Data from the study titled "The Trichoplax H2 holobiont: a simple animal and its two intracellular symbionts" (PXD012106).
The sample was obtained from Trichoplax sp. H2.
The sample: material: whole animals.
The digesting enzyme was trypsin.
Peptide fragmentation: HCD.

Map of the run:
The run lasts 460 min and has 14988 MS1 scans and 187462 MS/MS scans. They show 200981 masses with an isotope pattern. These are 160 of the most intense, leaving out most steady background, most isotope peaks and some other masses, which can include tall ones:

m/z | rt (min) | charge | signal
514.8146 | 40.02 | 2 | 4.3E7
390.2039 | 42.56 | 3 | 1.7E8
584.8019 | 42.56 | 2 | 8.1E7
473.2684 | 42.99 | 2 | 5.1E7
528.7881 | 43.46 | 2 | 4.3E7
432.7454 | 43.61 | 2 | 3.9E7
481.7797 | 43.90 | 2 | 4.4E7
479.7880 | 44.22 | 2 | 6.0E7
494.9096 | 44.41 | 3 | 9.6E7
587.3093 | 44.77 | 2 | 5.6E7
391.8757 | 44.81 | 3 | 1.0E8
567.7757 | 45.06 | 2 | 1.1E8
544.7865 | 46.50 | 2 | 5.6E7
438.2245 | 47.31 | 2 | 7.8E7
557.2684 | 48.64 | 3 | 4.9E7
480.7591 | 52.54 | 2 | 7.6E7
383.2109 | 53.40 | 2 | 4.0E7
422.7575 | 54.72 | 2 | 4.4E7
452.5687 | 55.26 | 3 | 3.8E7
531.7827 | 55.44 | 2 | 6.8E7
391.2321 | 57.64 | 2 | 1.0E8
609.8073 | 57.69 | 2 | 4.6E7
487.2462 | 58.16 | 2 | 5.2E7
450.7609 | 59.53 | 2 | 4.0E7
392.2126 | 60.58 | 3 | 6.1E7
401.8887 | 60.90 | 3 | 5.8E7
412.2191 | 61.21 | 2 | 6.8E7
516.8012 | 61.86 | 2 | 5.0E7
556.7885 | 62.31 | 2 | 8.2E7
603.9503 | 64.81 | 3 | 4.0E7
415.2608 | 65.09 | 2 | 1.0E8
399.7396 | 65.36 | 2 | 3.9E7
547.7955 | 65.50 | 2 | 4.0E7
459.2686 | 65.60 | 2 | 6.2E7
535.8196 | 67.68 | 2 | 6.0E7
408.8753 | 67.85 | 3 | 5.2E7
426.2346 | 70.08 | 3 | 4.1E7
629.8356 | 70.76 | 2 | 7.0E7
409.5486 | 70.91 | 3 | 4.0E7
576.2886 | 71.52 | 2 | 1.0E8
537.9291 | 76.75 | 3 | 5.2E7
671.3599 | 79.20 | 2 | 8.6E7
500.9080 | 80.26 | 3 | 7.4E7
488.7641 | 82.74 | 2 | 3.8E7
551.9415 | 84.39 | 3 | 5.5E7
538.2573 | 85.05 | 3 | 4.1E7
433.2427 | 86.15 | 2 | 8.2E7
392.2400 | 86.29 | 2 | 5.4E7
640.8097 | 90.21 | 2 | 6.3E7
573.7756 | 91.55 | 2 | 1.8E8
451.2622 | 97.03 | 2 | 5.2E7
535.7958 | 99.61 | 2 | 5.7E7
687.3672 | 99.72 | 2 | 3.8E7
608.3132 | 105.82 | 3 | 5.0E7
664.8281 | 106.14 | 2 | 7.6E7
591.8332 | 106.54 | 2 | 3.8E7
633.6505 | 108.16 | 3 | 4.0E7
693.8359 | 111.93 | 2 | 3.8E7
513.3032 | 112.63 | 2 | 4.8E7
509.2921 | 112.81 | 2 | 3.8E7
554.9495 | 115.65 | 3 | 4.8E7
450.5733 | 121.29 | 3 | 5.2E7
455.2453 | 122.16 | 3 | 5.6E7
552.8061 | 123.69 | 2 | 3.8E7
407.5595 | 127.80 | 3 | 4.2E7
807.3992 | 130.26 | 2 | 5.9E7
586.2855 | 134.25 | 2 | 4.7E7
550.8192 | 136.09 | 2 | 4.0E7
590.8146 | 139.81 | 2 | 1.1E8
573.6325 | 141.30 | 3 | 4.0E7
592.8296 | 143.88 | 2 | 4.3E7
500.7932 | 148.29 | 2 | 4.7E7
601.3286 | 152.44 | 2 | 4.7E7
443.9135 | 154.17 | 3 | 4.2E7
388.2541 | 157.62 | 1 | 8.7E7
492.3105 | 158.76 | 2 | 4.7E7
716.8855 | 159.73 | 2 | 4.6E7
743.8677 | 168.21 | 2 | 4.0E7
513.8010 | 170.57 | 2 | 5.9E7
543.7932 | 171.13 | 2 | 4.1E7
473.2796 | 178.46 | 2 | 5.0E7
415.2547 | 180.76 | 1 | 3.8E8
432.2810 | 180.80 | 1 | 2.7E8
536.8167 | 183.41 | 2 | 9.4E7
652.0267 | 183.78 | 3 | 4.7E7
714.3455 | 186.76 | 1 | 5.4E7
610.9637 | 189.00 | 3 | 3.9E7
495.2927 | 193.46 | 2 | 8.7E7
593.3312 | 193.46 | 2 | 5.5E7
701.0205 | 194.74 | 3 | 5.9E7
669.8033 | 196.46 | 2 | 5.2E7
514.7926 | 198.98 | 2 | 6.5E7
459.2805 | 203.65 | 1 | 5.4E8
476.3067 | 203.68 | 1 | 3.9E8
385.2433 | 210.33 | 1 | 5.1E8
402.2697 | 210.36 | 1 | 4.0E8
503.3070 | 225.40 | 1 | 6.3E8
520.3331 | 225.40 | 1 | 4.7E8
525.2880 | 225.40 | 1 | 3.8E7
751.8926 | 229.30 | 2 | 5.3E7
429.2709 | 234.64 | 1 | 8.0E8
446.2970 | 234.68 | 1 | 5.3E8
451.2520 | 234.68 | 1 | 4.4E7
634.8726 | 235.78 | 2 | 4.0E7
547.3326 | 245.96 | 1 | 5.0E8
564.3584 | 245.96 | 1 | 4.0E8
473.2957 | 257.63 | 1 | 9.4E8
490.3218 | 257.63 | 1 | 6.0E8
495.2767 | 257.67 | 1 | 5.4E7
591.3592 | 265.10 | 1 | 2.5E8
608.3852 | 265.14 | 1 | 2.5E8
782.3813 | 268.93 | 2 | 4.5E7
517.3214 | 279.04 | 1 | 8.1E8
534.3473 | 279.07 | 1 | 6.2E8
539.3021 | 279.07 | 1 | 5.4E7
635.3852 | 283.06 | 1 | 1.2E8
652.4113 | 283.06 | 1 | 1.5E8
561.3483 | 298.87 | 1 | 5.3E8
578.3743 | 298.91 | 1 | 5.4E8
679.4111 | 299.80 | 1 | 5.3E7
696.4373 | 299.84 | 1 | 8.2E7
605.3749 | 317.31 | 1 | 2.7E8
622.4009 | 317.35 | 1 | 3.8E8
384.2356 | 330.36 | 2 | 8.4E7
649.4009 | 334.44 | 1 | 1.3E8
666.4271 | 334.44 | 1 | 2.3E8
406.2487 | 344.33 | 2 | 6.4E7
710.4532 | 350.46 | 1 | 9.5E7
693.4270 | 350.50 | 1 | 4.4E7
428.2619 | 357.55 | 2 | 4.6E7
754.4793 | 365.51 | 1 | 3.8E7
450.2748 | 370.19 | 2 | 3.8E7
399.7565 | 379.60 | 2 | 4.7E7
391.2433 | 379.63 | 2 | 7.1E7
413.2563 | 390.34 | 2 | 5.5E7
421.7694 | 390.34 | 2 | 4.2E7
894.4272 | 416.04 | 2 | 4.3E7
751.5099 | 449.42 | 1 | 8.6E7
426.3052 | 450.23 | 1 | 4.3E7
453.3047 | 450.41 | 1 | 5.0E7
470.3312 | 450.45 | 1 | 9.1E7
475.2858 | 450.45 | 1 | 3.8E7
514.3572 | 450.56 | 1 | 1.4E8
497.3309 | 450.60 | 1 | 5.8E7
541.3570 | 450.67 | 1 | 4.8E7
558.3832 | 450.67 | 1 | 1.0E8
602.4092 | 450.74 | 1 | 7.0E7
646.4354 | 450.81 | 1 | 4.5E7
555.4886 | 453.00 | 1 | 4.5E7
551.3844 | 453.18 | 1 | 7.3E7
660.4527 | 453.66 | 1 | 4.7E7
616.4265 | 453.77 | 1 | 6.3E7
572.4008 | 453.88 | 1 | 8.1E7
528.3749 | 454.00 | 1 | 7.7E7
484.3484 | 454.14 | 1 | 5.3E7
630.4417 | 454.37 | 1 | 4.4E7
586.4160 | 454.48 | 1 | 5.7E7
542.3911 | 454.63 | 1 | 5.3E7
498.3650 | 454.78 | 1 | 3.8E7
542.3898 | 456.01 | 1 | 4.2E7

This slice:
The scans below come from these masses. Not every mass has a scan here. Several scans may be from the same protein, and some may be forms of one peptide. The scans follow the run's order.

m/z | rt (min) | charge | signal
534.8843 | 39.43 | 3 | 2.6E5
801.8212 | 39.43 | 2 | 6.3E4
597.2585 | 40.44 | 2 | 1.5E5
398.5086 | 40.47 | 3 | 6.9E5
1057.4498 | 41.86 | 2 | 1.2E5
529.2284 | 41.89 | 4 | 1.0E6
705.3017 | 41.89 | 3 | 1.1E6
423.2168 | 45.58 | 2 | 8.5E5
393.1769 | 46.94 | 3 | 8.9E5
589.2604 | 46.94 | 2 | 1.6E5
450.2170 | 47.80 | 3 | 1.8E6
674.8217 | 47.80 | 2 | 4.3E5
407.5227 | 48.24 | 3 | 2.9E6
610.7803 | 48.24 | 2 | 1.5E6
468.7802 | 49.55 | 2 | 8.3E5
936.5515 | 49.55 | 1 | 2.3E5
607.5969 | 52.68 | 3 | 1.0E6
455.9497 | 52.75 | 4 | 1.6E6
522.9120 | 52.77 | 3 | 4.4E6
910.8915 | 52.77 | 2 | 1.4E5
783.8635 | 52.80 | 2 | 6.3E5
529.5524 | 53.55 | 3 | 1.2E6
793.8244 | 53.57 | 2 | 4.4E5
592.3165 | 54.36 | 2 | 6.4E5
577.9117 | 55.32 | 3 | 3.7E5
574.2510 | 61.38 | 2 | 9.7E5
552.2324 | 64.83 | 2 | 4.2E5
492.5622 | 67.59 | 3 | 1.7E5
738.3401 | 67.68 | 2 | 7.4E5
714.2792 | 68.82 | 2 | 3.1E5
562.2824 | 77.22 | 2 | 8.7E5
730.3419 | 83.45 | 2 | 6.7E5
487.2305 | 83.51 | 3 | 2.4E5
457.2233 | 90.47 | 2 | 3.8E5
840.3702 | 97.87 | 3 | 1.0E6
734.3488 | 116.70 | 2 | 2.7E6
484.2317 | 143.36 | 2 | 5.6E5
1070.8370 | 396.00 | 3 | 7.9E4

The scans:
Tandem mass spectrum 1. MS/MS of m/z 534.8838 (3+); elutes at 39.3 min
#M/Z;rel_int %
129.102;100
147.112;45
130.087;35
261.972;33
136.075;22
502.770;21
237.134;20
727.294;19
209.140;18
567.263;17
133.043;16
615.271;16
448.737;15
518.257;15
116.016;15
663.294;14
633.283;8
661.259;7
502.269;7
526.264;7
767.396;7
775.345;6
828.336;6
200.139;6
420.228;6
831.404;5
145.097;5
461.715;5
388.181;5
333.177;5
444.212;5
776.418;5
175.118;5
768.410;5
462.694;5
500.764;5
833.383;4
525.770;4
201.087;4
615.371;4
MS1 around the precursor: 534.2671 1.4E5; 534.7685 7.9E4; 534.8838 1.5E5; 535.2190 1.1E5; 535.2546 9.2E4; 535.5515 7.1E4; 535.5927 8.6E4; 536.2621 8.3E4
Peptide: KAEDGC(cam)NTC(cam)M(ox)C(cam)LK
Confidence: secure, 99%
Lower-ranked matches: -
Source protein: VWFC domain-containing protein (TRIADDRAFT_64394, B3SCG0, Trichoplax adhaerens)
Marked peaks:
* 147.112 = y1
* 420.228 = y3
* 567.263 = y4
* 727.294 = y5
* 828.336 = y6
* 200.139 = b2
* 444.212 = b4
* 661.259 = b6
* 129.102 = y1-H2O
* 130.087 = y1-NH3
* 663.294 = y5-CH4SO
* 462.694 = y7-H2O++
* 133.043 = imm C(cam)

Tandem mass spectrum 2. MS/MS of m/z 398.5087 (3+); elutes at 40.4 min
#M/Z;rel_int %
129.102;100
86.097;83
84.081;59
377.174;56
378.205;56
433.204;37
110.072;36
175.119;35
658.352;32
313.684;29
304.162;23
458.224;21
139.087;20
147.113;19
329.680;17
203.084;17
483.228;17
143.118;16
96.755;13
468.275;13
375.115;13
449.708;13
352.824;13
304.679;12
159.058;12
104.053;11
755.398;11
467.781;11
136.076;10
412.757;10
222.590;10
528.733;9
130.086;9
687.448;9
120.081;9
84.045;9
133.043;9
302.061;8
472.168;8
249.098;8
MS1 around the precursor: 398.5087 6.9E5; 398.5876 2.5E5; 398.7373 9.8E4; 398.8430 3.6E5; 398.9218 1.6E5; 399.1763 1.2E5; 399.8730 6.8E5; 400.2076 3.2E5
Peptide: M(ox)MC(cam)PPKEER
Confidence: uncertain, 60%
Lower-ranked matches: MM(ox)C(cam)PPKEER - uncertain, 40%
Localization is not certain.
Source protein: VWFC domain-containing protein (TRIADDRAFT_64394, B3SCG0, Trichoplax adhaerens)
Marked peaks, taking the likeliest candidate:
* 175.119 = y1
* 304.162 = y2
* 433.204 = y3
* 658.352 = y5
* 329.680 = y5++
* 755.398 = y6
* 378.205 = y6++
* 458.224 = y7++
* 449.708 = y7-NH3++
* 375.115 = b3-CH4SO
* 472.168 = b4-CH4SO
* 377.174 = precursor-CH4SO+++
* 84.045 = imm E-H2O
* 84.081 = imm K-NH3
* 104.053 = imm M
* 133.043 = imm C(cam)

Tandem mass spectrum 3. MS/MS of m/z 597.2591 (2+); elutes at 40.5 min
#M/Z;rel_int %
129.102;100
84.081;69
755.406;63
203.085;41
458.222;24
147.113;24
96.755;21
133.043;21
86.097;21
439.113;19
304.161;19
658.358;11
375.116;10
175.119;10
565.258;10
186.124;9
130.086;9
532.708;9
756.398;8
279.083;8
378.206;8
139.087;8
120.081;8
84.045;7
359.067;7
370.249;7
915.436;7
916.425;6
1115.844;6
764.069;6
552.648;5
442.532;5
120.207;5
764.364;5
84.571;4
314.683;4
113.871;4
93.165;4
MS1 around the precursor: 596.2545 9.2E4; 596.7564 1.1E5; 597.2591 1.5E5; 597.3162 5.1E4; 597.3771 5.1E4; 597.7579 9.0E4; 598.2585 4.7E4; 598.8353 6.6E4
Peptide: M(ox)MC(cam)PPKEER
Confidence: favoured, 70%
Lower-ranked matches: MM(ox)C(cam)PPKEER - outside chance, 25%
Localization is not certain.
Source protein: VWFC domain-containing protein (TRIADDRAFT_64394, B3SCG0, Trichoplax adhaerens)
Marked peaks, taking the likeliest candidate:
* 175.119 = y1
* 304.161 = y2
* 658.358 = y5
* 755.406 = y6
* 378.206 = y6++
* 915.436 = y7
* 458.222 = y7++
* 279.083 = b2
* 439.113 = b3
* 375.116 = b3-CH4SO
* 565.258 = precursor-CH4SO++
* 84.045 = imm E-H2O
* 84.081 = imm K-NH3
* 133.043 = imm C(cam)

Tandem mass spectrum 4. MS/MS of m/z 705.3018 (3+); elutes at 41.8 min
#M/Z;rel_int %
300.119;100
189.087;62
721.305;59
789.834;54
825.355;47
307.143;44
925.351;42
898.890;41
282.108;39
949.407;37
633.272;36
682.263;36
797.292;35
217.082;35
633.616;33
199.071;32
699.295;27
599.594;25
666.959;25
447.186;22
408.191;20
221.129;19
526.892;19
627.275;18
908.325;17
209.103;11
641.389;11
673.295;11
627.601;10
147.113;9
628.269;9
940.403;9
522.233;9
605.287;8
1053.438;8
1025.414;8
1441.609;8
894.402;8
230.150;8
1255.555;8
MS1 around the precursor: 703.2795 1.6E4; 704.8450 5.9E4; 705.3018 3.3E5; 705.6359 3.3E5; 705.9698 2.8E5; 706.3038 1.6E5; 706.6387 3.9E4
Peptide: DTTFAHGETTKQDC(cam)NTC(cam)K
Confidence: secure, 99%
Lower-ranked matches: -
Source protein: VWFC domain-containing protein (TRIADDRAFT_64394, B3SCG0, Trichoplax adhaerens)
Marked peaks:
* 147.113 = y1
* 307.143 = y2
* 408.191 = y3
* 522.233 = y4
* 682.263 = y5
* 797.292 = y6
* 925.351 = y7
* 1053.438 = y8
* 1255.555 = y10
* 628.269 = y10++
* 1441.609 = y12
* 721.305 = y12++
* 789.834 = y13++
* 825.355 = y14++
* 898.890 = y15++
* 599.594 = y15+++
* 949.407 = y16++
* 666.959 = y17+++
* 217.082 = b2
* 673.295 = b6
* 908.325 = y7-NH3
* 940.403 = y16-H2O++
* 199.071 = b2-H2O
* 300.119 = b3-H2O
* 447.186 = b4-H2O
* 189.087 = a2
* 699.295 = precursor-H2O+++
* 209.103 = internal-AH
* 230.150 = internal-TK

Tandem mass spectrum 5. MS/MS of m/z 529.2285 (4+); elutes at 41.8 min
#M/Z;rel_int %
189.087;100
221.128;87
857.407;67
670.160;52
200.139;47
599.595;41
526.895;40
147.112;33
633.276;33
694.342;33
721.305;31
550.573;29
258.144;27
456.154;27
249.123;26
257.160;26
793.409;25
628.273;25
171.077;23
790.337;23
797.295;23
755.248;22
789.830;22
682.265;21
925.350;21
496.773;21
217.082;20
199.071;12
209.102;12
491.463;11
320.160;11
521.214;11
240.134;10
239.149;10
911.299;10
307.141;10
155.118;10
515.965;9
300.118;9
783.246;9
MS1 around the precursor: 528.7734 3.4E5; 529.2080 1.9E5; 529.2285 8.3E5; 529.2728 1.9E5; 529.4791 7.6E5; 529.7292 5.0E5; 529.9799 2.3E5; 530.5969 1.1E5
Same neutral mass as scan 4, in a different charge state and at about the same time. Recurring here: scan 4's y2, y5, y6, y7, y10++, y12++, y13++ and y15+++.
Peptide: DTTFAHGETTKQDC(cam)NTC(cam)K
Confidence: secure, 99%
Lower-ranked matches: -
Source protein: VWFC domain-containing protein (TRIADDRAFT_64394, B3SCG0, Trichoplax adhaerens)
Marked peaks:
* 147.112 = y1
* 307.141 = y2
* 682.265 = y5
* 797.295 = y6
* 925.350 = y7
* 628.273 = y10++
* 721.305 = y12++
* 789.830 = y13++
* 526.895 = y13+++
* 550.573 = y14+++
* 599.595 = y15+++
* 633.276 = y16+++
* 217.082 = b2
* 199.071 = b2-H2O
* 300.118 = b3-H2O
* 189.087 = a2
* 209.102 = internal-AH
* 221.128 = internal-TF-CO
* 249.123 = internal-TF
* 257.160 = internal-KQ
* 320.160 = internal-TFA
* 790.337 = y13++ 13C

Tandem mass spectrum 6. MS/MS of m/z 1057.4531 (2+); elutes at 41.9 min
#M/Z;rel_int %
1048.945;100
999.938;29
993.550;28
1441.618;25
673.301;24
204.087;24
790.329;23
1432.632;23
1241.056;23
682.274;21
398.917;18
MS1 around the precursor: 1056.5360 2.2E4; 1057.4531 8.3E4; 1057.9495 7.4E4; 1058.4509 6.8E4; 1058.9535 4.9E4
The same neutral mass as scan 4, at another charge and at about the same time. Recurring here: that scan's b6, y5 and y12.
Peptide: DTTFAHGETTKQDC(cam)NTC(cam)K
Confidence: uncertain, 60%
Lower-ranked matches: something else - uncertain, 40%
Source protein: VWFC domain-containing protein (TRIADDRAFT_64394, B3SCG0, Trichoplax adhaerens), if the peptide is right
Marked peaks:
* 682.274 = y5
* 1441.618 = y12
* 999.938 = y17++
* 673.301 = b6
* 1432.632 = b13
* 1048.945 = precursor-NH3++

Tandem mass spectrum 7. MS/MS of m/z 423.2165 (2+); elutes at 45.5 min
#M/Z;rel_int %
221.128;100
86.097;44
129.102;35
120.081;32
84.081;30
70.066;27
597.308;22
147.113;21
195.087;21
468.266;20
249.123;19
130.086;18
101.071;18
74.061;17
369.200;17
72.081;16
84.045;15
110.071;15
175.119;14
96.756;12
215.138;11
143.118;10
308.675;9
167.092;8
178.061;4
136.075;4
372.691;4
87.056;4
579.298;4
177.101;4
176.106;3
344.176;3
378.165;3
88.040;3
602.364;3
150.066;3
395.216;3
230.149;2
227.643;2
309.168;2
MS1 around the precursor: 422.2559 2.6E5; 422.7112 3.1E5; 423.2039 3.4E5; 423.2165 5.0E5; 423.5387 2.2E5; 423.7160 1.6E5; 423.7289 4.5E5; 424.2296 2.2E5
Peptide: TFEVGHR
Confidence: secure, 99%
Lower-ranked matches: -
Source protein: VWFC domain-containing protein (TRIADDRAFT_64394, B3SCG0, Trichoplax adhaerens)
Marked peaks:
* 175.119 = y1
* 369.200 = y3
* 468.266 = y4
* 597.308 = y5
* 372.691 = y6++
* 249.123 = b2
* 378.165 = b3
* 579.298 = y5-H2O
* 74.061 = a1
* 221.128 = a2
* 167.092 = internal-GH-CO
* 195.087 = internal-GH
* 72.081 = imm V
* 84.045 = imm E-H2O
* 110.071 = imm H
* 120.081 = imm F

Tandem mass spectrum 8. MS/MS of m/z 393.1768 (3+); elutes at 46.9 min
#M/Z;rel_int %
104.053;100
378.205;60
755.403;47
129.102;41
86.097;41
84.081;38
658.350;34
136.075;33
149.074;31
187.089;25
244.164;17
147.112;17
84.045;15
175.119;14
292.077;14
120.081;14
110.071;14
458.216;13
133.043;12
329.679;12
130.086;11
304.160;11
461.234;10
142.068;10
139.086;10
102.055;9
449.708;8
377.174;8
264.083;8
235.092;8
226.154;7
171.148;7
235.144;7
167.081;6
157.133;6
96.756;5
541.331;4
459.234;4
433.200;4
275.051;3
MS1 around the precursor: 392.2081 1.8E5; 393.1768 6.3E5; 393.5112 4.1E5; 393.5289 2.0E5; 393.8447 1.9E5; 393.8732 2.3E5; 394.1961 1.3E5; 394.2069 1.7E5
Peptide: MMC(cam)PPKEER
Confidence: secure, 99%
Lower-ranked matches: -
Source protein: VWFC domain-containing protein (TRIADDRAFT_64394, B3SCG0, Trichoplax adhaerens)
Marked peaks:
* 175.119 = y1
* 304.160 = y2
* 433.200 = y3
* 658.350 = y5
* 329.679 = y5++
* 755.403 = y6
* 378.205 = y6++
* 458.216 = y7++
* 449.708 = y7-NH3++
* 235.092 = a2
* 226.154 = internal-PK
* 264.083 = internal-MC(cam)-CO
* 292.077 = internal-MC(cam)
* 84.045 = imm E-H2O
* 84.081 = imm K-NH3
* 102.055 = imm E
* 104.053 = imm M
* 133.043 = imm C(cam)

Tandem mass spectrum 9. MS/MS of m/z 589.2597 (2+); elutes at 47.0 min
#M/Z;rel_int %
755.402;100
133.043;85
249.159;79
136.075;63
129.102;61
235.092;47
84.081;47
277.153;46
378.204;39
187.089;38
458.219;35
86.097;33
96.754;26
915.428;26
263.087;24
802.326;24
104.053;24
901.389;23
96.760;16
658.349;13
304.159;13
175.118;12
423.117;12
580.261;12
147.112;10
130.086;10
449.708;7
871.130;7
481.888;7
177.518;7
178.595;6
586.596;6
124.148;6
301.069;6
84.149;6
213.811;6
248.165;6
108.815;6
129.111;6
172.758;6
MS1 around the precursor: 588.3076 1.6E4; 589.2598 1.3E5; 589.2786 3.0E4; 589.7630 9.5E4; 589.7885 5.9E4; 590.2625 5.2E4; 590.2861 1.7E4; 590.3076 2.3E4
The same neutral mass as scan 8, in a different charge state and at about the same time. Shared peaks include scan 8's y1, y2, y5, y6, y6++ and y7++.
Peptide: MMC(cam)PPKEER
Confidence: secure, 99%
Lower-ranked matches: -
Source protein: VWFC domain-containing protein (TRIADDRAFT_64394, B3SCG0, Trichoplax adhaerens)
Marked peaks:
* 175.118 = y1
* 304.159 = y2
* 658.349 = y5
* 755.402 = y6
* 378.204 = y6++
* 915.428 = y7
* 458.219 = y7++
* 263.087 = b2
* 423.117 = b3
* 449.708 = y7-NH3++
* 235.092 = a2
* 84.081 = imm K-NH3
* 104.053 = imm M
* 133.043 = imm C(cam)

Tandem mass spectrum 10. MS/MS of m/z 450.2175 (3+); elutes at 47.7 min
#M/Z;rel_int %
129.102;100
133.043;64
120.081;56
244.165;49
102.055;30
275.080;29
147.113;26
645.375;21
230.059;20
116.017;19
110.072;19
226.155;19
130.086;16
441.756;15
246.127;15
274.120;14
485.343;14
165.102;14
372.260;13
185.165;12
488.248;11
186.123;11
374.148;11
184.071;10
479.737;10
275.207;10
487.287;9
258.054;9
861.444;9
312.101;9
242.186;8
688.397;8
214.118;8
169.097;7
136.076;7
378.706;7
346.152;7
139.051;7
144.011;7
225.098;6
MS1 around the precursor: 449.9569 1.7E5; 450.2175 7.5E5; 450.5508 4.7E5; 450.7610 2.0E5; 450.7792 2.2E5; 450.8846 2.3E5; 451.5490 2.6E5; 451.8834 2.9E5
Peptide: C(cam)NVNSEC(cam)LKPK
Confidence: secure, 99%
Lower-ranked matches: -
Source protein: VWFC domain-containing protein (TRIADDRAFT_64394, B3SCG0, Trichoplax adhaerens)
Marked peaks:
* 147.113 = y1
* 244.165 = y2
* 372.260 = y3
* 485.343 = y4
* 645.375 = y5
* 861.444 = y7
* 488.248 = y8++
* 275.080 = b2
* 374.148 = b3
* 129.102 = y1-H2O
* 130.086 = y1-NH3
* 226.155 = y2-H2O
* 378.706 = y6-H2O++
* 479.737 = y8-NH3++
* 258.054 = b2-NH3
* 133.043 = a1
* 346.152 = a3
* 186.123 = internal-NV-CO
* 214.118 = internal-NV
* 242.186 = internal-LK
* 246.127 = internal-C(cam)L-CO
* 274.120 = internal-C(cam)L
* 102.055 = imm E

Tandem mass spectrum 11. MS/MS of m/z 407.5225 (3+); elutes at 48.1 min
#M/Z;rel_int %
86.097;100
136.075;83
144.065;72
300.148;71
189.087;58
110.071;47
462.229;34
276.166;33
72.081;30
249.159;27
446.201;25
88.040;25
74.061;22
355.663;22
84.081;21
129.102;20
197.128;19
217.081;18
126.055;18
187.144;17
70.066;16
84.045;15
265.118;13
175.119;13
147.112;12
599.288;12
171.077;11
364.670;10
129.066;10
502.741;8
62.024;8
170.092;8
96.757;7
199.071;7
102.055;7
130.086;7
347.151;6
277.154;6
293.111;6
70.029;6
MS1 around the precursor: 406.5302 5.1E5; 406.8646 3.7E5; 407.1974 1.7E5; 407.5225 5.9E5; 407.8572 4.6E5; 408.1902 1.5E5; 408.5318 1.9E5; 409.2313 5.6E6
Peptide: DTLYEHGETR
Confidence: secure, 99%
Lower-ranked matches: -
Source protein: VWFC domain-containing protein (TRIADDRAFT_64394, B3SCG0, Trichoplax adhaerens)
Marked peaks:
* 175.119 = y1
* 276.166 = y2
* 462.229 = y4
* 599.288 = y5
* 300.148 = y5++
* 364.670 = y6++
* 446.201 = y7++
* 502.741 = y8++
* 217.081 = b2
* 355.663 = y6-H2O++
* 199.071 = b2-H2O
* 88.040 = a1
* 189.087 = a2
* 249.159 = internal-LY-CO
* 265.118 = internal-YE-CO
* 277.154 = internal-LY
* 293.111 = internal-YE
* 74.061 = imm T
* 84.045 = imm E-H2O
* 86.097 = imm L/I
* 102.055 = imm E
* 110.071 = imm H
* 136.075 = imm Y

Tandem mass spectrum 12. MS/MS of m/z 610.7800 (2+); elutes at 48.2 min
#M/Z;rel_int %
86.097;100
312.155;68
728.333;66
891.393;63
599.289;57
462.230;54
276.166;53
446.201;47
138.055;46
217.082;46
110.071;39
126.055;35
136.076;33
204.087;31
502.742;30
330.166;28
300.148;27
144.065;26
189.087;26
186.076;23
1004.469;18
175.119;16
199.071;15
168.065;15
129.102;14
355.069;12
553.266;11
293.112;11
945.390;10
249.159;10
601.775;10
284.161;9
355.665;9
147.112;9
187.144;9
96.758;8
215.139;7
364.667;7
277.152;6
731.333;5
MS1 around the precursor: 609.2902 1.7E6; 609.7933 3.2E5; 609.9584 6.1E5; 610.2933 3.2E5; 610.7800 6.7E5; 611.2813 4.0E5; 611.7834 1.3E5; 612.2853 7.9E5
The same neutral mass as scan 11, in a different charge state and at about the same time. Shared peaks include scan 11's y1, y2, y4, y5, y5++, y6++, y7++ and y8++.
Peptide: DTLYEHGETR
Confidence: secure, 99%
Lower-ranked matches: -
Source protein: VWFC domain-containing protein (TRIADDRAFT_64394, B3SCG0, Trichoplax adhaerens)
Marked peaks:
* 175.119 = y1
* 276.166 = y2
* 462.230 = y4
* 599.289 = y5
* 300.148 = y5++
* 728.333 = y6
* 364.667 = y6++
* 891.393 = y7
* 446.201 = y7++
* 1004.469 = y8
* 502.742 = y8++
* 553.266 = y9++
* 217.082 = b2
* 330.166 = b3
* 945.390 = b8
* 355.665 = y6-H2O++
* 199.071 = b2-H2O
* 312.155 = b3-H2O
* 189.087 = a2
* 601.775 = precursor-H2O++
* 187.144 = internal-TL-CO
* 215.139 = internal-TL
* 249.159 = internal-LY-CO
* 277.152 = internal-LY
* 293.112 = internal-YE
* 86.097 = imm L/I
* 110.071 = imm H
* 136.076 = imm Y

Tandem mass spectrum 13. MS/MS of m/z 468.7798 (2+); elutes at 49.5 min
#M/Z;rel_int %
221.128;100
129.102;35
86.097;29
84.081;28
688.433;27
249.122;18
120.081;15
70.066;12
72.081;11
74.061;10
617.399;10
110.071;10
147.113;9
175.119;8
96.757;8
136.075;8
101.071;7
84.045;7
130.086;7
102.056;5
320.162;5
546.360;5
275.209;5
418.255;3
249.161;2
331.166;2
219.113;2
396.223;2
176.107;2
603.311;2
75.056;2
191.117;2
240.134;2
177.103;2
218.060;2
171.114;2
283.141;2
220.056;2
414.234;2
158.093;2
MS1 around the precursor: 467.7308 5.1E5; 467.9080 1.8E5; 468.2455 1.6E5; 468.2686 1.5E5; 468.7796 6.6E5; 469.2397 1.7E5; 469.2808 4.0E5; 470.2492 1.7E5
Peptide: TFAAGTIKK
Confidence: secure, 99%
Lower-ranked matches: -
Source protein: VWFC domain-containing protein (TRIADDRAFT_64394, B3SCG0, Trichoplax adhaerens)
Marked peaks:
* 147.113 = y1
* 275.209 = y2
* 546.360 = y5
* 617.399 = y6
* 688.433 = y7
* 418.255 = y8++
* 249.122 = b2
* 320.162 = b3
* 129.102 = y1-H2O
* 130.086 = y1-NH3
* 74.061 = a1
* 221.128 = a2
* 191.117 = internal-FA-CO
* 219.113 = internal-FA
* 84.081 = imm K-NH3
* 86.097 = imm L/I
* 120.081 = imm F

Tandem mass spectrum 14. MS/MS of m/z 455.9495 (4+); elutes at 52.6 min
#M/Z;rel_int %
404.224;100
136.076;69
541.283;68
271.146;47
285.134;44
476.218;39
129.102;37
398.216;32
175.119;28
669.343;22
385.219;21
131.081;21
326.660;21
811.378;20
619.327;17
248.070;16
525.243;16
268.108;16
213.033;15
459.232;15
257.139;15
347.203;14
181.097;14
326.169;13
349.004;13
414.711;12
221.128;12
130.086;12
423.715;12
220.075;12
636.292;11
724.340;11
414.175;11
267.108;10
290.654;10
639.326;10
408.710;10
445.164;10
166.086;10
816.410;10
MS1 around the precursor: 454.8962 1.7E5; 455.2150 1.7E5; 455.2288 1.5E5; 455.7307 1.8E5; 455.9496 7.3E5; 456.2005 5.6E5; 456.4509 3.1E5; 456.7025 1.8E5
Peptide: SC(cam)FHENETFQHGATR
Confidence: secure, 99%
Lower-ranked matches: -
Source protein: VWFC domain-containing protein (TRIADDRAFT_64394, B3SCG0, Trichoplax adhaerens)
Marked peaks:
* 175.119 = y1
* 347.203 = y3
* 404.224 = y4
* 541.283 = y5
* 271.146 = y5++
* 181.097 = y5+++
* 669.343 = y6
* 816.410 = y7
* 408.710 = y7++
* 459.232 = y8++
* 476.218 = y12+++
* 525.243 = y13+++
* 248.070 = b2
* 326.169 = y6-H2O++
* 326.660 = y6-NH3++
* 636.292 = y11-H2O++
* 220.075 = a2
* 257.139 = internal-FH-CO
* 267.108 = internal-HE
* 285.134 = internal-FH
* 414.175 = internal-FHE
* 445.164 = internal-C(cam)FH

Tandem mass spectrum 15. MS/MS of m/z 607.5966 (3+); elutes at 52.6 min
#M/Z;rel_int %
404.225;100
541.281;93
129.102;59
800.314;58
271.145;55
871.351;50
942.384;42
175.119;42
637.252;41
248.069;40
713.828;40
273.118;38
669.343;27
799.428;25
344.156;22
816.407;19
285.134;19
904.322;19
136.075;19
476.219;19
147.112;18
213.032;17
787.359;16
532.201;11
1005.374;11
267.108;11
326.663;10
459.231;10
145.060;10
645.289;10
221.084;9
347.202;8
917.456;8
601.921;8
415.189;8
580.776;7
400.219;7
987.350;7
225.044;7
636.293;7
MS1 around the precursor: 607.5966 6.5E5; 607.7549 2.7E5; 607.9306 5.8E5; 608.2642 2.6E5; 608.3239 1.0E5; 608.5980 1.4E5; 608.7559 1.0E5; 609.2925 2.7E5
Same neutral mass as scan 14, at another charge and at about the same time. Shared peaks include that scan's y3, y4, y5, y5++, y6, y7, y8++ and y12+++.
Peptide: SC(cam)FHENETFQHGATR
Confidence: secure, 99%
Lower-ranked matches: -
Source protein: VWFC domain-containing protein (TRIADDRAFT_64394, B3SCG0, Trichoplax adhaerens)
Marked peaks:
* 175.119 = y1
* 347.202 = y3
* 404.225 = y4
* 541.281 = y5
* 271.145 = y5++
* 669.343 = y6
* 816.407 = y7
* 917.456 = y8
* 459.231 = y8++
* 580.776 = y10++
* 645.289 = y11++
* 713.828 = y12++
* 476.219 = y12+++
* 787.359 = y13++
* 248.069 = b2
* 532.201 = b4
* 904.322 = b7
* 1005.374 = b8
* 326.663 = y6-NH3++
* 636.293 = y11-H2O++
* 987.350 = b8-H2O
* 601.921 = precursor-NH3+++
* 267.108 = internal-HE
* 285.134 = internal-FH
Probably mixed in: SGQAAYGNMC(cam)R/2 at m/z 607.76, with b2 145.060, b3 273.118, b4 344.156, y5 637.252, y6 800.314, y7 871.351, y8 942.384

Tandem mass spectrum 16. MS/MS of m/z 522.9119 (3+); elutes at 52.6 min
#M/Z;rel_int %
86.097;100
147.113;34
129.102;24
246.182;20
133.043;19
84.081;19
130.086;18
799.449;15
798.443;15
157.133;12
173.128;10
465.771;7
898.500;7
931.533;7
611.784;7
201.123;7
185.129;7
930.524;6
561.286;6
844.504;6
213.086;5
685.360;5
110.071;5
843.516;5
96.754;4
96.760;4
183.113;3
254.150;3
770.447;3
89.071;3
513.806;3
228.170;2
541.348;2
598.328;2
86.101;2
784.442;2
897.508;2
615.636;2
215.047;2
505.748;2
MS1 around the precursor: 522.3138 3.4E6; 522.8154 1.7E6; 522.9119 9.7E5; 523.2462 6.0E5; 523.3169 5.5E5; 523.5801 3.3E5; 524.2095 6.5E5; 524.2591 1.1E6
Peptide: IAC(cam)PDTPNHPDTTK
Confidence: probable, 90%
Lower-ranked matches: -
Source protein: VWFC domain-containing protein (TRIADDRAFT_64394, B3SCG0, Trichoplax adhaerens)
Marked peaks:
* 147.113 = y1
* 561.286 = y5
* 505.748 = y9++
* 611.784 = y11++
* 185.129 = b2
* 129.102 = y1-H2O
* 130.086 = y1-NH3
* 157.133 = a2
* 213.086 = internal-PD
* 84.081 = imm K-NH3
* 86.097 = imm L/I
* 110.071 = imm H
* 133.043 = imm C(cam)

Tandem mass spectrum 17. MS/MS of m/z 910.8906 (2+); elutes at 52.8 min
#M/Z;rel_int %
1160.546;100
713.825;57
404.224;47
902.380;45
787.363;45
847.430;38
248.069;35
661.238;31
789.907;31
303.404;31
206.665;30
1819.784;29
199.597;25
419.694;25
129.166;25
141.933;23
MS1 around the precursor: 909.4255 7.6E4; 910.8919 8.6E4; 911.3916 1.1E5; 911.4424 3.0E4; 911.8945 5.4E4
The same neutral mass as scan 15, at another charge and at about the same time. Recurring here: scan 15's b2, y4, y12++ and y13++.
Peptide: SC(cam)FHENETFQHGATR
Confidence: probable, 90%
Lower-ranked matches: -
Source protein: VWFC domain-containing protein (TRIADDRAFT_64394, B3SCG0, Trichoplax adhaerens)
Marked peaks:
* 404.224 = y4
* 1160.546 = y10
* 713.825 = y12++
* 787.363 = y13++
* 248.069 = b2
* 661.238 = b5
* 902.380 = precursor-NH3++

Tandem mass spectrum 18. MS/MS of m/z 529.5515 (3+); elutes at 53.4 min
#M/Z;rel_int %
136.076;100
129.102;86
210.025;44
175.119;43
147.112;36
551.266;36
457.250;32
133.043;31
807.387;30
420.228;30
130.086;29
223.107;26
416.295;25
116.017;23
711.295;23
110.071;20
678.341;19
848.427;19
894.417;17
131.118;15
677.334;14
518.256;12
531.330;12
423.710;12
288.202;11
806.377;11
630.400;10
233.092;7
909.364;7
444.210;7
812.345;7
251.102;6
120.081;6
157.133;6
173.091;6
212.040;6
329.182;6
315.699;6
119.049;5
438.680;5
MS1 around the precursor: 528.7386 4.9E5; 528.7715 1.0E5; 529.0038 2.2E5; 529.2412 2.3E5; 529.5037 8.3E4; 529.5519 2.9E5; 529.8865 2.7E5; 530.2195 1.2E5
Relative to scan 1, the neutral mass is about 16.00 Da lighter. Shared peaks include that scan's b4, y1 and y3. Shifted by that mass: scan 1's y4 to 551.266, y5 to 711.295, y6 to 812.345.
Peptide: KAEDGC(cam)NTC(cam)MC(cam)LK
Confidence: secure, 99%
Lower-ranked matches: -
Source protein: VWFC domain-containing protein (TRIADDRAFT_64394, B3SCG0, Trichoplax adhaerens)
Marked peaks:
* 147.112 = y1
* 420.228 = y3
* 551.266 = y4
* 711.295 = y5
* 812.345 = y6
* 329.182 = b3
* 444.210 = b4
* 438.680 = b8++
* 129.102 = y1-H2O
* 130.086 = y1-NH3
* 909.364 = y7-NH3
* 133.043 = imm C(cam)

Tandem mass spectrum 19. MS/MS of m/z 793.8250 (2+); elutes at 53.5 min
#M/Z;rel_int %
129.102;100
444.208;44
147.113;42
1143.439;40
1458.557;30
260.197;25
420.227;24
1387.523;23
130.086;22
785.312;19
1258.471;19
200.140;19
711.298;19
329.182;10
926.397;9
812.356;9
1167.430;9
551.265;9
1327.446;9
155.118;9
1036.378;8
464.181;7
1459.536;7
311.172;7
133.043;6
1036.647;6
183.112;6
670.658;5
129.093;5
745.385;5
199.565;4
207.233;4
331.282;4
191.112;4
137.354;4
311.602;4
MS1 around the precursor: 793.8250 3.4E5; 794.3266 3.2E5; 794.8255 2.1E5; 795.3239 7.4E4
Same neutral mass as scan 18, at another charge and at about the same time. The peaks in common include scan 18's b3, b4, y1, y3, y4, y5 and y6.
Peptide: KAEDGC(cam)NTC(cam)MC(cam)LK
Confidence: secure, 99%
Lower-ranked matches: -
Source protein: VWFC domain-containing protein (TRIADDRAFT_64394, B3SCG0, Trichoplax adhaerens)
Marked peaks:
* 147.113 = y1
* 260.197 = y2
* 420.227 = y3
* 551.265 = y4
* 711.298 = y5
* 812.356 = y6
* 926.397 = y7
* 1143.439 = y9
* 1258.471 = y10
* 1387.523 = y11
* 1458.557 = y12
* 200.140 = b2
* 329.182 = b3
* 444.208 = b4
* 1036.378 = b9
* 1167.430 = b10
* 1327.446 = b11
* 129.102 = y1-H2O
* 130.086 = y1-NH3
* 183.112 = b2-NH3
* 311.172 = b3-H2O
* 785.312 = precursor-NH3++
* 133.043 = imm C(cam)

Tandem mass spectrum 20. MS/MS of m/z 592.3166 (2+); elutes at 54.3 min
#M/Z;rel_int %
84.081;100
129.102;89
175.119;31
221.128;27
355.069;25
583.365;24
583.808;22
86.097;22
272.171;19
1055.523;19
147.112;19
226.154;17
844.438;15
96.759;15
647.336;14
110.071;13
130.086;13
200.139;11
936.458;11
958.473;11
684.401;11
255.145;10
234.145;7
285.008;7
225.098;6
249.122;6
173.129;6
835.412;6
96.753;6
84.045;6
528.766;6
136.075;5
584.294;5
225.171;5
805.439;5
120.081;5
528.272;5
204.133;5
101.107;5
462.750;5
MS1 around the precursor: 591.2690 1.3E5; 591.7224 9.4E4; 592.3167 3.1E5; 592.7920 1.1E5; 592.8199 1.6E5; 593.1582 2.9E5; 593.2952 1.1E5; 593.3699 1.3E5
Peptide: KPNC(cam)TPTIPR
Confidence: secure, 99%
Lower-ranked matches: -
Source protein: VWFC domain-containing protein (TRIADDRAFT_64394, B3SCG0, Trichoplax adhaerens)
Marked peaks:
* 175.119 = y1
* 272.171 = y2
* 684.401 = y6
* 844.438 = y7
* 958.473 = y8
* 1055.523 = y9
* 528.272 = y9++
* 226.154 = b2
* 255.145 = y2-NH3
* 101.107 = a1
* 583.808 = precursor-NH3++
* 84.081 = imm K-NH3
* 86.097 = imm L/I

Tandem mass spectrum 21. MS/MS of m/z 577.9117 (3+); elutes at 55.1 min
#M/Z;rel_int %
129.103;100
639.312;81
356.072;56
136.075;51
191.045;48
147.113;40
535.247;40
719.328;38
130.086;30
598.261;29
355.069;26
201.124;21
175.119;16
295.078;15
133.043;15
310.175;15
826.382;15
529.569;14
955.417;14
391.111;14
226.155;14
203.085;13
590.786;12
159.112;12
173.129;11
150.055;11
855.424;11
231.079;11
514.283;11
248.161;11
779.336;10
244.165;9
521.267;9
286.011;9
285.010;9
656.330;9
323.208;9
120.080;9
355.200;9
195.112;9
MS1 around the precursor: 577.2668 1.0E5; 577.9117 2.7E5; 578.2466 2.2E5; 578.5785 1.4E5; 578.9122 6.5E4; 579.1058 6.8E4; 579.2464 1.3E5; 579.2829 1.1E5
Peptide: M(ox)M(ox)C(cam)PPKEEVC(cam)QYK
Confidence: secure, 99%
Lower-ranked matches: -
Source protein: VWFC domain-containing protein (TRIADDRAFT_64394, B3SCG0, Trichoplax adhaerens)
Marked peaks:
* 147.113 = y1
* 310.175 = y2
* 598.261 = y4
* 826.382 = y6
* 955.417 = y7
* 590.786 = y9++
* 639.312 = y10++
* 719.328 = y11++
* 295.078 = b2
* 129.103 = y1-H2O
* 130.086 = y1-NH3
* 231.079 = b2-CH4SO
* 391.111 = b3-CH4SO
* 323.208 = internal-PPK
* 355.200 = internal-PKE
* 133.043 = imm C(cam)
* 136.075 = imm Y

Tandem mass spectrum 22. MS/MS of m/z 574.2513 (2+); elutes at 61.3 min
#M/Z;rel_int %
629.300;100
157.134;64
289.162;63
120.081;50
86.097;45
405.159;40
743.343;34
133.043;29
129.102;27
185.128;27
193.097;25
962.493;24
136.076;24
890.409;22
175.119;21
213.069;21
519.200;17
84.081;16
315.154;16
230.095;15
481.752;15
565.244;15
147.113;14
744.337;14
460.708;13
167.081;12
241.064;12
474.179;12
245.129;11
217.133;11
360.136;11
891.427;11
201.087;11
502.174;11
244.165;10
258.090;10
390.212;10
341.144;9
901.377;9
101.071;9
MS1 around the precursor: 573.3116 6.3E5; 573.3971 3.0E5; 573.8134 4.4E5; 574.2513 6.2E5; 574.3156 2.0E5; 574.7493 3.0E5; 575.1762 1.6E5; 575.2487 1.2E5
Peptide: C(cam)PFNPQDNR
Confidence: secure, 99%
Lower-ranked matches: -
Source protein: VWFC domain-containing protein (TRIADDRAFT_64394, B3SCG0, Trichoplax adhaerens)
Marked peaks:
* 175.119 = y1
* 289.162 = y2
* 629.300 = y5
* 315.154 = y5++
* 743.343 = y6
* 890.409 = y7
* 258.090 = b2
* 405.159 = b3
* 519.200 = b4
* 502.174 = b4-NH3
* 133.043 = a1
* 230.095 = a2
* 565.244 = precursor-H2O++
* 217.133 = internal-PF-CO
* 245.129 = internal-PF
* 341.144 = internal-PQD
* 101.071 = imm Q
* 120.081 = imm F

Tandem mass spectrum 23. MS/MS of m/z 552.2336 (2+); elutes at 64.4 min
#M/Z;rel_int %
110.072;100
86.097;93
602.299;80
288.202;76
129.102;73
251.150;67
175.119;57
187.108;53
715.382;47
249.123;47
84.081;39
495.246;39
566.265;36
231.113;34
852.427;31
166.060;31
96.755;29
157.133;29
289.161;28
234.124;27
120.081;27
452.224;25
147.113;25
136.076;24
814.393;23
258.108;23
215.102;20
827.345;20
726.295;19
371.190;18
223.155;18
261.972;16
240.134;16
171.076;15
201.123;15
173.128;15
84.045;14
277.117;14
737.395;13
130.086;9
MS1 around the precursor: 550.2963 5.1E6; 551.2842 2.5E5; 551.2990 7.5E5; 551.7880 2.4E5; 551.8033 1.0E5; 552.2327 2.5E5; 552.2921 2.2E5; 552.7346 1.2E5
Peptide: EFTC(cam)NYGGR
Confidence: secure, 99%
Lower-ranked matches: -
Source protein: VWFC domain-containing protein (TRIADDRAFT_64394, B3SCG0, Trichoplax adhaerens)
Marked peaks:
* 175.119 = y1
* 289.161 = y3
* 452.224 = y4
* 566.265 = y5
* 726.295 = y6
* 827.345 = y7
* 277.117 = b2
* 249.123 = a2
* 84.045 = imm E-H2O
* 120.081 = imm F
* 136.076 = imm Y

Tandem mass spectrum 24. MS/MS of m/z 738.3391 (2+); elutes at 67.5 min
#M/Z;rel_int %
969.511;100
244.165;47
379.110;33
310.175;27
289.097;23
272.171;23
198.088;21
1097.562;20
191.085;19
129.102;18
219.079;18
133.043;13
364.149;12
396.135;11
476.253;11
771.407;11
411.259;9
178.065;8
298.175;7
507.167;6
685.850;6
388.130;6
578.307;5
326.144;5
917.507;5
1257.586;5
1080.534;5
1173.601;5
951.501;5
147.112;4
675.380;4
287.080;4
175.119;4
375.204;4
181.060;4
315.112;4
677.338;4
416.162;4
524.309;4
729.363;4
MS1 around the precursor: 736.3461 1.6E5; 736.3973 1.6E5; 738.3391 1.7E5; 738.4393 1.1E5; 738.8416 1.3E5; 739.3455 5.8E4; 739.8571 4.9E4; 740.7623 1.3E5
Peptide: M(ox)AC(cam)QPTGTNNLPR
Confidence: secure, 99%
Lower-ranked matches: -
Source protein: VWFC domain-containing protein (TRIADDRAFT_64394, B3SCG0, Trichoplax adhaerens)
Marked peaks:
* 175.119 = y1
* 272.171 = y2
* 771.407 = y7
* 969.511 = y9
* 1097.562 = y10
* 1257.586 = y11
* 219.079 = b2
* 379.110 = b3
* 507.167 = b4
* 951.501 = y9-H2O
* 476.253 = y9-H2O++
* 1080.534 = y10-NH3
* 315.112 = b3-CH4SO
* 191.085 = a2
* 289.097 = internal-C(cam)Q
* 133.043 = imm C(cam)

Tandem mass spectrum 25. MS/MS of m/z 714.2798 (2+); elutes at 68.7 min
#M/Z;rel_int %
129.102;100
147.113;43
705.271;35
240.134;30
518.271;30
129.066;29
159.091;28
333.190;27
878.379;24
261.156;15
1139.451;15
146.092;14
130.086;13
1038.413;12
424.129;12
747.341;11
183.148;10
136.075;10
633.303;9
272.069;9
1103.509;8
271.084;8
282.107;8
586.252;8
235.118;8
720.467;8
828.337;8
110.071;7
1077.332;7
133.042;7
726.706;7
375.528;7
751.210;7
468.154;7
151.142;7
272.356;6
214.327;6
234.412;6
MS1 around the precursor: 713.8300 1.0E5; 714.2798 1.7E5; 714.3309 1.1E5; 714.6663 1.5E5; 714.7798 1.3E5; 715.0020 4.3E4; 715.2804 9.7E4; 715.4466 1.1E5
Peptide: QC(cam)TC(cam)MNDGQWK
Confidence: secure, 99%
Lower-ranked matches: -
Source protein: VWFC domain-containing protein (TRIADDRAFT_64394, B3SCG0, Trichoplax adhaerens)
Marked peaks:
* 147.113 = y1
* 333.190 = y2
* 518.271 = y4
* 633.303 = y5
* 747.341 = y6
* 878.379 = y7
* 1038.413 = y8
* 1139.451 = y9
* 129.102 = y1-H2O
* 130.086 = y1-NH3
* 271.084 = b2-H2O
* 272.069 = b2-NH3
* 705.271 = precursor-H2O++
* 133.042 = imm C(cam)
* 159.091 = imm W

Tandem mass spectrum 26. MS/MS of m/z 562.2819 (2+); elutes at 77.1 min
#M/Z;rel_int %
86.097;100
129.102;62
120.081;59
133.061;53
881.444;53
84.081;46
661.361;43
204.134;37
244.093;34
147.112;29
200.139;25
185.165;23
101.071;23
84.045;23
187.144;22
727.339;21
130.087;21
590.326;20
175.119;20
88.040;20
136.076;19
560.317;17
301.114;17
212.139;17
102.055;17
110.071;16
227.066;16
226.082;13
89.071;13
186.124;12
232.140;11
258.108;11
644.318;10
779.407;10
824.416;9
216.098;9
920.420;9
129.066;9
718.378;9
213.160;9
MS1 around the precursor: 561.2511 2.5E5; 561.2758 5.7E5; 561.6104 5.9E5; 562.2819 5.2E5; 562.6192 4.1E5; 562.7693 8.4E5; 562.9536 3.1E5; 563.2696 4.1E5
Peptide: RDVC(cam)IFEGK
Confidence: probable, 90%
Lower-ranked matches: -
Source protein: VWFC domain-containing protein (TRIADDRAFT_64394, B3SCG0, Trichoplax adhaerens)
Marked peaks:
* 147.112 = y1
* 204.134 = y2
* 644.318 = b5
* 920.420 = b7
* 129.102 = y1-H2O
* 130.087 = y1-NH3
* 186.124 = y2-H2O
* 84.045 = imm E-H2O
* 84.081 = imm K-NH3
* 86.097 = imm L/I
* 88.040 = imm D
* 102.055 = imm E
* 120.081 = imm F
Probably mixed in: DQGYTNTLGR/2 at m/z 562.77, with y1 175.119, y2 232.140, b2 244.093, b3 301.114, y5 560.317, y6 661.361, y8 881.444

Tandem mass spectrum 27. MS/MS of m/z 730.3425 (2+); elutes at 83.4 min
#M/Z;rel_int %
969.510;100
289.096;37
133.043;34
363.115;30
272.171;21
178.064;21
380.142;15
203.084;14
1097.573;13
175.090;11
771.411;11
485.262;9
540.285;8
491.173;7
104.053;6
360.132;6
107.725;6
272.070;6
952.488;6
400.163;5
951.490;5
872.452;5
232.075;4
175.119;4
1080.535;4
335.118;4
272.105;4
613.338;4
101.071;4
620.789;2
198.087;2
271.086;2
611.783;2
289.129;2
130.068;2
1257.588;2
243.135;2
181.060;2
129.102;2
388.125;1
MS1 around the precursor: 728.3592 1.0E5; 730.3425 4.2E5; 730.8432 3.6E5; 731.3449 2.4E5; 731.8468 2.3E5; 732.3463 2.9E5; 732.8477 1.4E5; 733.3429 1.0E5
Compared with scan 24, this peptide measures about 15.99 Da lighter. Recurring here: scan 24's y1, y2, y7, y9, y10 and y11. Moved by the same mass: that scan's b2 to 203.084, b3 to 363.115, b4 to 491.173.
Peptide: MAC(cam)QPTGTNNLPR
Confidence: secure, 99%
Lower-ranked matches: -
Source protein: VWFC domain-containing protein (TRIADDRAFT_64394, B3SCG0, Trichoplax adhaerens)
Marked peaks:
* 175.119 = y1
* 272.171 = y2
* 613.338 = y5
* 771.411 = y7
* 872.452 = y8
* 969.510 = y9
* 485.262 = y9++
* 1097.573 = y10
* 1257.588 = y11
* 203.084 = b2
* 363.115 = b3
* 491.173 = b4
* 951.490 = y9-H2O
* 952.488 = y9-NH3
* 1080.535 = y10-NH3
* 540.285 = y10-H2O++
* 620.789 = y11-NH3++
* 175.090 = a2
* 335.118 = a3
* 232.075 = internal-AC(cam)
* 289.096 = internal-C(cam)Q
* 360.132 = internal-AC(cam)Q
* 101.071 = imm Q
* 104.053 = imm M
* 133.043 = imm C(cam)

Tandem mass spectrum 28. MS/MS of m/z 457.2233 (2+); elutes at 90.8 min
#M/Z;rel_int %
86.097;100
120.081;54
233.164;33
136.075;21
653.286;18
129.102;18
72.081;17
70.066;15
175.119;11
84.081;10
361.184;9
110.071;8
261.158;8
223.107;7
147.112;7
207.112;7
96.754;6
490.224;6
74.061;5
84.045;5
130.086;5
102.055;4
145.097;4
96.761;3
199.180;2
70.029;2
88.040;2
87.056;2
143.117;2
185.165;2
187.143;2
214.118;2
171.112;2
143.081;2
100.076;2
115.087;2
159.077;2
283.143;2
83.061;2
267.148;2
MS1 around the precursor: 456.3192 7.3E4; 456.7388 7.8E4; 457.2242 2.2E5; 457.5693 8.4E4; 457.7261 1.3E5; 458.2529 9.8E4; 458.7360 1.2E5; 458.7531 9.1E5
Peptide: LFYEGER
Confidence: probable, 95%
Lower-ranked matches: -
Source protein: VWFC domain-containing protein (TRIADDRAFT_64394, B3SCG0, Trichoplax adhaerens)
Marked peaks:
* 175.119 = y1
* 361.184 = y3
* 490.224 = y4
* 653.286 = y5
* 261.158 = b2
* 233.164 = a2
* 84.045 = imm E-H2O
* 86.097 = imm L/I
* 102.055 = imm E
* 120.081 = imm F
* 136.075 = imm Y

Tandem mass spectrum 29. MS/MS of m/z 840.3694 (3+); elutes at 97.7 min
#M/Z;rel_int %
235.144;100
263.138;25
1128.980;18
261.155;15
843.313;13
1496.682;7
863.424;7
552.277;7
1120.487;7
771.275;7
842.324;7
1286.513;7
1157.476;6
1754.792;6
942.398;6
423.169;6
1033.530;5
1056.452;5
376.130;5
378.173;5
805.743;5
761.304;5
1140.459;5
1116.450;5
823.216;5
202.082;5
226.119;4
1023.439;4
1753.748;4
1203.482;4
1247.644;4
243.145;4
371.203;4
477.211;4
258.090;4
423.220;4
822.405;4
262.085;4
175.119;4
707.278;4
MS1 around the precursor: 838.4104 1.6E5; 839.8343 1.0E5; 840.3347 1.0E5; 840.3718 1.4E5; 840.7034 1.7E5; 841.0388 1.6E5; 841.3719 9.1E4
Peptide: YVC(cam)TNKPC(cam)PLETNTC(cam)EYQNK
Confidence: secure, 99%
Lower-ranked matches: -
Source protein: VWFC domain-containing protein (TRIADDRAFT_64394, B3SCG0, Trichoplax adhaerens)
Marked peaks:
* 261.155 = y2
* 552.277 = y4
* 942.398 = y7
* 1056.452 = y8
* 1157.476 = y9
* 1286.513 = y10
* 1496.682 = y12
* 1753.748 = y14
* 1128.980 = y18++
* 263.138 = b2
* 423.169 = b3
* 1023.439 = b8
* 1120.487 = b9
* 243.145 = y2-H2O
* 371.203 = y3-H2O
* 1140.459 = y9-NH3
* 235.144 = a2
* 258.090 = internal-PC(cam)
* 262.085 = internal-C(cam)T
* 376.130 = internal-C(cam)TN

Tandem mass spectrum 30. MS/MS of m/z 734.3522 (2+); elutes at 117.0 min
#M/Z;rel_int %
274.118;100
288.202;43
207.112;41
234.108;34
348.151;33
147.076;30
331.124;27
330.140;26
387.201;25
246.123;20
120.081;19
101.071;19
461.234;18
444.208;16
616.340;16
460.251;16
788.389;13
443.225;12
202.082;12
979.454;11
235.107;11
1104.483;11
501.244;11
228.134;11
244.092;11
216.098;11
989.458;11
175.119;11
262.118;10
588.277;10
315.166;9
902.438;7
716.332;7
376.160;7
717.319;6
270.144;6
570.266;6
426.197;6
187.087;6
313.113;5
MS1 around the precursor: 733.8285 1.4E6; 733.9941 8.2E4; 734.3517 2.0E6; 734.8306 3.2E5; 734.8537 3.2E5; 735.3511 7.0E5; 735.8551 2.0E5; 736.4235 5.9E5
Peptide: FNNINYQVGENR
Confidence: probable, 90%
Lower-ranked matches: -
Source protein: VWFC domain-containing protein (TRIADDRAFT_64394, B3SCG0, Trichoplax adhaerens)
Marked peaks:
* 175.119 = y1
* 979.454 = y8
* 262.118 = b2
* 376.160 = b3
* 101.071 = imm Q
* 120.081 = imm F
Probably mixed in: SFQDSNGDGVGDLR/2 at m/z 733.83, with b2 235.107, y2 288.202, y4 460.251, y6 616.340, y8 788.389, y9 902.438

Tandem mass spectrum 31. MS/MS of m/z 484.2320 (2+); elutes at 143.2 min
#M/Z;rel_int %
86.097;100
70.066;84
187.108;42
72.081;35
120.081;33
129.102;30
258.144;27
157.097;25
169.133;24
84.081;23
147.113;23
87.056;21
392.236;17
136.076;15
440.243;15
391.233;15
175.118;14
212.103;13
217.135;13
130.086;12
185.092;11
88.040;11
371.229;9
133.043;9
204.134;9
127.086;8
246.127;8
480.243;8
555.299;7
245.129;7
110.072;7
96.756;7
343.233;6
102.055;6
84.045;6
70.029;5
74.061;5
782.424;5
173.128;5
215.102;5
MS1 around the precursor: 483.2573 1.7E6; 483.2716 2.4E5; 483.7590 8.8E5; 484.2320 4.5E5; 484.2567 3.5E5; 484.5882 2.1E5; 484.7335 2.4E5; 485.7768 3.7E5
Peptide: DVC(cam)IFEGK
Confidence: secure, 99%
Lower-ranked matches: -
Source protein: VWFC domain-containing protein (TRIADDRAFT_64394, B3SCG0, Trichoplax adhaerens)
Marked peaks:
* 147.113 = y1
* 204.134 = y2
* 480.243 = y4
* 215.102 = b2
* 129.102 = y1-H2O
* 130.086 = y1-NH3
* 88.040 = a1
* 187.108 = a2
* 72.081 = imm V
* 84.045 = imm E-H2O
* 84.081 = imm K-NH3
* 86.097 = imm L/I
* 102.055 = imm E
* 120.081 = imm F
* 133.043 = imm C(cam)

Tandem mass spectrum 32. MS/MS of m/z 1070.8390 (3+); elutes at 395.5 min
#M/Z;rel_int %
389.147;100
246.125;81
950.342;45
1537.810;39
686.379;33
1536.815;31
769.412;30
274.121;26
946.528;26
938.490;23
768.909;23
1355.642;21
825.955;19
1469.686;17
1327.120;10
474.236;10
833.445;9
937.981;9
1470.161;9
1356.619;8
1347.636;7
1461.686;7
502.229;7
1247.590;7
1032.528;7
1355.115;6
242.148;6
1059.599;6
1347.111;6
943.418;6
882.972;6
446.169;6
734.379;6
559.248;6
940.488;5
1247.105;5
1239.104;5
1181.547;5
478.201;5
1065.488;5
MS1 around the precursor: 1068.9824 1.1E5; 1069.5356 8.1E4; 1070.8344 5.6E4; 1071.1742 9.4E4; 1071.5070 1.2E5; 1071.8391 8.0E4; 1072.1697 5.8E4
Peptide: C(cam)LDLGC(cam)NSNNNANNLPNEHIIVRPDSIF
Confidence: probable, 90%
Lower-ranked matches: -
Source protein: VWFC domain-containing protein (TRIADDRAFT_64394, B3SCG0, Trichoplax adhaerens)
Marked peaks:
* 734.379 = y6
* 833.445 = y7
* 946.528 = y8
* 1059.599 = y9
* 1536.815 = y13
* 768.909 = y13++
* 274.121 = b2
* 389.147 = b3
* 502.229 = b4
* 559.248 = b5
* 1356.619 = b24-H2O++
* 246.125 = a2
* 474.236 = a4
* 446.169 = internal-DLGC(cam)
* 478.201 = internal-PNEH
* 769.412 = y13++ 13C
* 1537.810 = y13 13C

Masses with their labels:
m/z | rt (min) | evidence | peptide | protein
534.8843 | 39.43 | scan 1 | KAEDGC(cam)NTC(cam)M(ox)C(cam)LK | VWFC domain-containing protein (B3SCG0)
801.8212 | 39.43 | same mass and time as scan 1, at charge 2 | KAEDGC(cam)NTC(cam)M(ox)C(cam)LK | VWFC domain-containing protein (B3SCG0)
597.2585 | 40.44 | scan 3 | M(ox)MC(cam)PPKEER (site uncertain) | VWFC domain-containing protein (B3SCG0)
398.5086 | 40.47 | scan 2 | M(ox)MC(cam)PPKEER (site uncertain) | VWFC domain-containing protein (B3SCG0)
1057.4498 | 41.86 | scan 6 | DTTFAHGETTKQDC(cam)NTC(cam)K (uncertain) | VWFC domain-containing protein (B3SCG0), if the peptide is right
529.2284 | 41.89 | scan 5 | DTTFAHGETTKQDC(cam)NTC(cam)K | VWFC domain-containing protein (B3SCG0)
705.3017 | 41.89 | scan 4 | DTTFAHGETTKQDC(cam)NTC(cam)K | VWFC domain-containing protein (B3SCG0)
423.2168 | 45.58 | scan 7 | TFEVGHR | VWFC domain-containing protein (B3SCG0)
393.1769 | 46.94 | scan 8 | MMC(cam)PPKEER | VWFC domain-containing protein (B3SCG0)
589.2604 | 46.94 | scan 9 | MMC(cam)PPKEER | VWFC domain-containing protein (B3SCG0)
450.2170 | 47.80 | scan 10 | C(cam)NVNSEC(cam)LKPK | VWFC domain-containing protein (B3SCG0)
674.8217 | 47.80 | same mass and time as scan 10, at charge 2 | C(cam)NVNSEC(cam)LKPK | VWFC domain-containing protein (B3SCG0)
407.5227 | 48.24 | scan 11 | DTLYEHGETR | VWFC domain-containing protein (B3SCG0)
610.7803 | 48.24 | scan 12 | DTLYEHGETR | VWFC domain-containing protein (B3SCG0)
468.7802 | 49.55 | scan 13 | TFAAGTIKK | VWFC domain-containing protein (B3SCG0)
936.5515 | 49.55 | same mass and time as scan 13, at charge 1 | TFAAGTIKK | VWFC domain-containing protein (B3SCG0)
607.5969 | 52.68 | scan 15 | SC(cam)FHENETFQHGATR | VWFC domain-containing protein (B3SCG0)
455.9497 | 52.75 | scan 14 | SC(cam)FHENETFQHGATR | VWFC domain-containing protein (B3SCG0)
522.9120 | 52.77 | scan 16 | IAC(cam)PDTPNHPDTTK | VWFC domain-containing protein (B3SCG0)
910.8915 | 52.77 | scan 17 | SC(cam)FHENETFQHGATR | VWFC domain-containing protein (B3SCG0)
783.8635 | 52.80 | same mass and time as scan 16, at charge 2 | IAC(cam)PDTPNHPDTTK | VWFC domain-containing protein (B3SCG0)
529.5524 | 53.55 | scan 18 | KAEDGC(cam)NTC(cam)MC(cam)LK | VWFC domain-containing protein (B3SCG0)
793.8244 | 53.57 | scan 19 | KAEDGC(cam)NTC(cam)MC(cam)LK | VWFC domain-containing protein (B3SCG0)
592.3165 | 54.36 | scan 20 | KPNC(cam)TPTIPR | VWFC domain-containing protein (B3SCG0)
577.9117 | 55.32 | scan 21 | M(ox)M(ox)C(cam)PPKEEVC(cam)QYK | VWFC domain-containing protein (B3SCG0)
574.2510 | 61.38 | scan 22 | C(cam)PFNPQDNR | VWFC domain-containing protein (B3SCG0)
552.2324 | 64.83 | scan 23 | EFTC(cam)NYGGR | VWFC domain-containing protein (B3SCG0)
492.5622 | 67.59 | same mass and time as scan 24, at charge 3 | M(ox)AC(cam)QPTGTNNLPR | VWFC domain-containing protein (B3SCG0)
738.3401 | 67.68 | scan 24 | M(ox)AC(cam)QPTGTNNLPR | VWFC domain-containing protein (B3SCG0)
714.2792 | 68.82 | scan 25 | QC(cam)TC(cam)MNDGQWK | VWFC domain-containing protein (B3SCG0)
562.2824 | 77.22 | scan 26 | RDVC(cam)IFEGK | VWFC domain-containing protein (B3SCG0)
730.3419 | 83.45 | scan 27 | MAC(cam)QPTGTNNLPR | VWFC domain-containing protein (B3SCG0)
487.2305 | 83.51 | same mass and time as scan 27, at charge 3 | MAC(cam)QPTGTNNLPR | VWFC domain-containing protein (B3SCG0)
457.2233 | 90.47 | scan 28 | LFYEGER | VWFC domain-containing protein (B3SCG0)
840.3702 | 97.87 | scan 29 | YVC(cam)TNKPC(cam)PLETNTC(cam)EYQNK | VWFC domain-containing protein (B3SCG0)
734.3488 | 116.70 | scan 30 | FNNINYQVGENR | VWFC domain-containing protein (B3SCG0)
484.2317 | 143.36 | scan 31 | DVC(cam)IFEGK | VWFC domain-containing protein (B3SCG0)
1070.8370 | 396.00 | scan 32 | C(cam)LDLGC(cam)NSNNNANNLPNEHIIVRPDSIF | VWFC domain-containing protein (B3SCG0)

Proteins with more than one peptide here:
- Scans 1, 2, 3, 4, 5, 7, 8, 9, 10, 11, 12, 13, 14, 15, 16, 17, 18, 19, 20, 21, 22, 23, 24, 25, 26, 27, 28, 29, 30, 31 and 32: 21 peptides of VWFC domain-containing protein (TRIADDRAFT_64394, B3SCG0, Trichoplax adhaerens). These scans cover residues 57-81, 90-111, 197-210, 254-262, 296-304, 803-811, 893-899, 936-942, 1057-1071, 1090-1102, 1172-1180, 1187-1196, 1228-1245, 1840-1849, 1872-1893, 1925-1944 and 1970-1997 of its 1997 residues. Scan 6 may belong here too.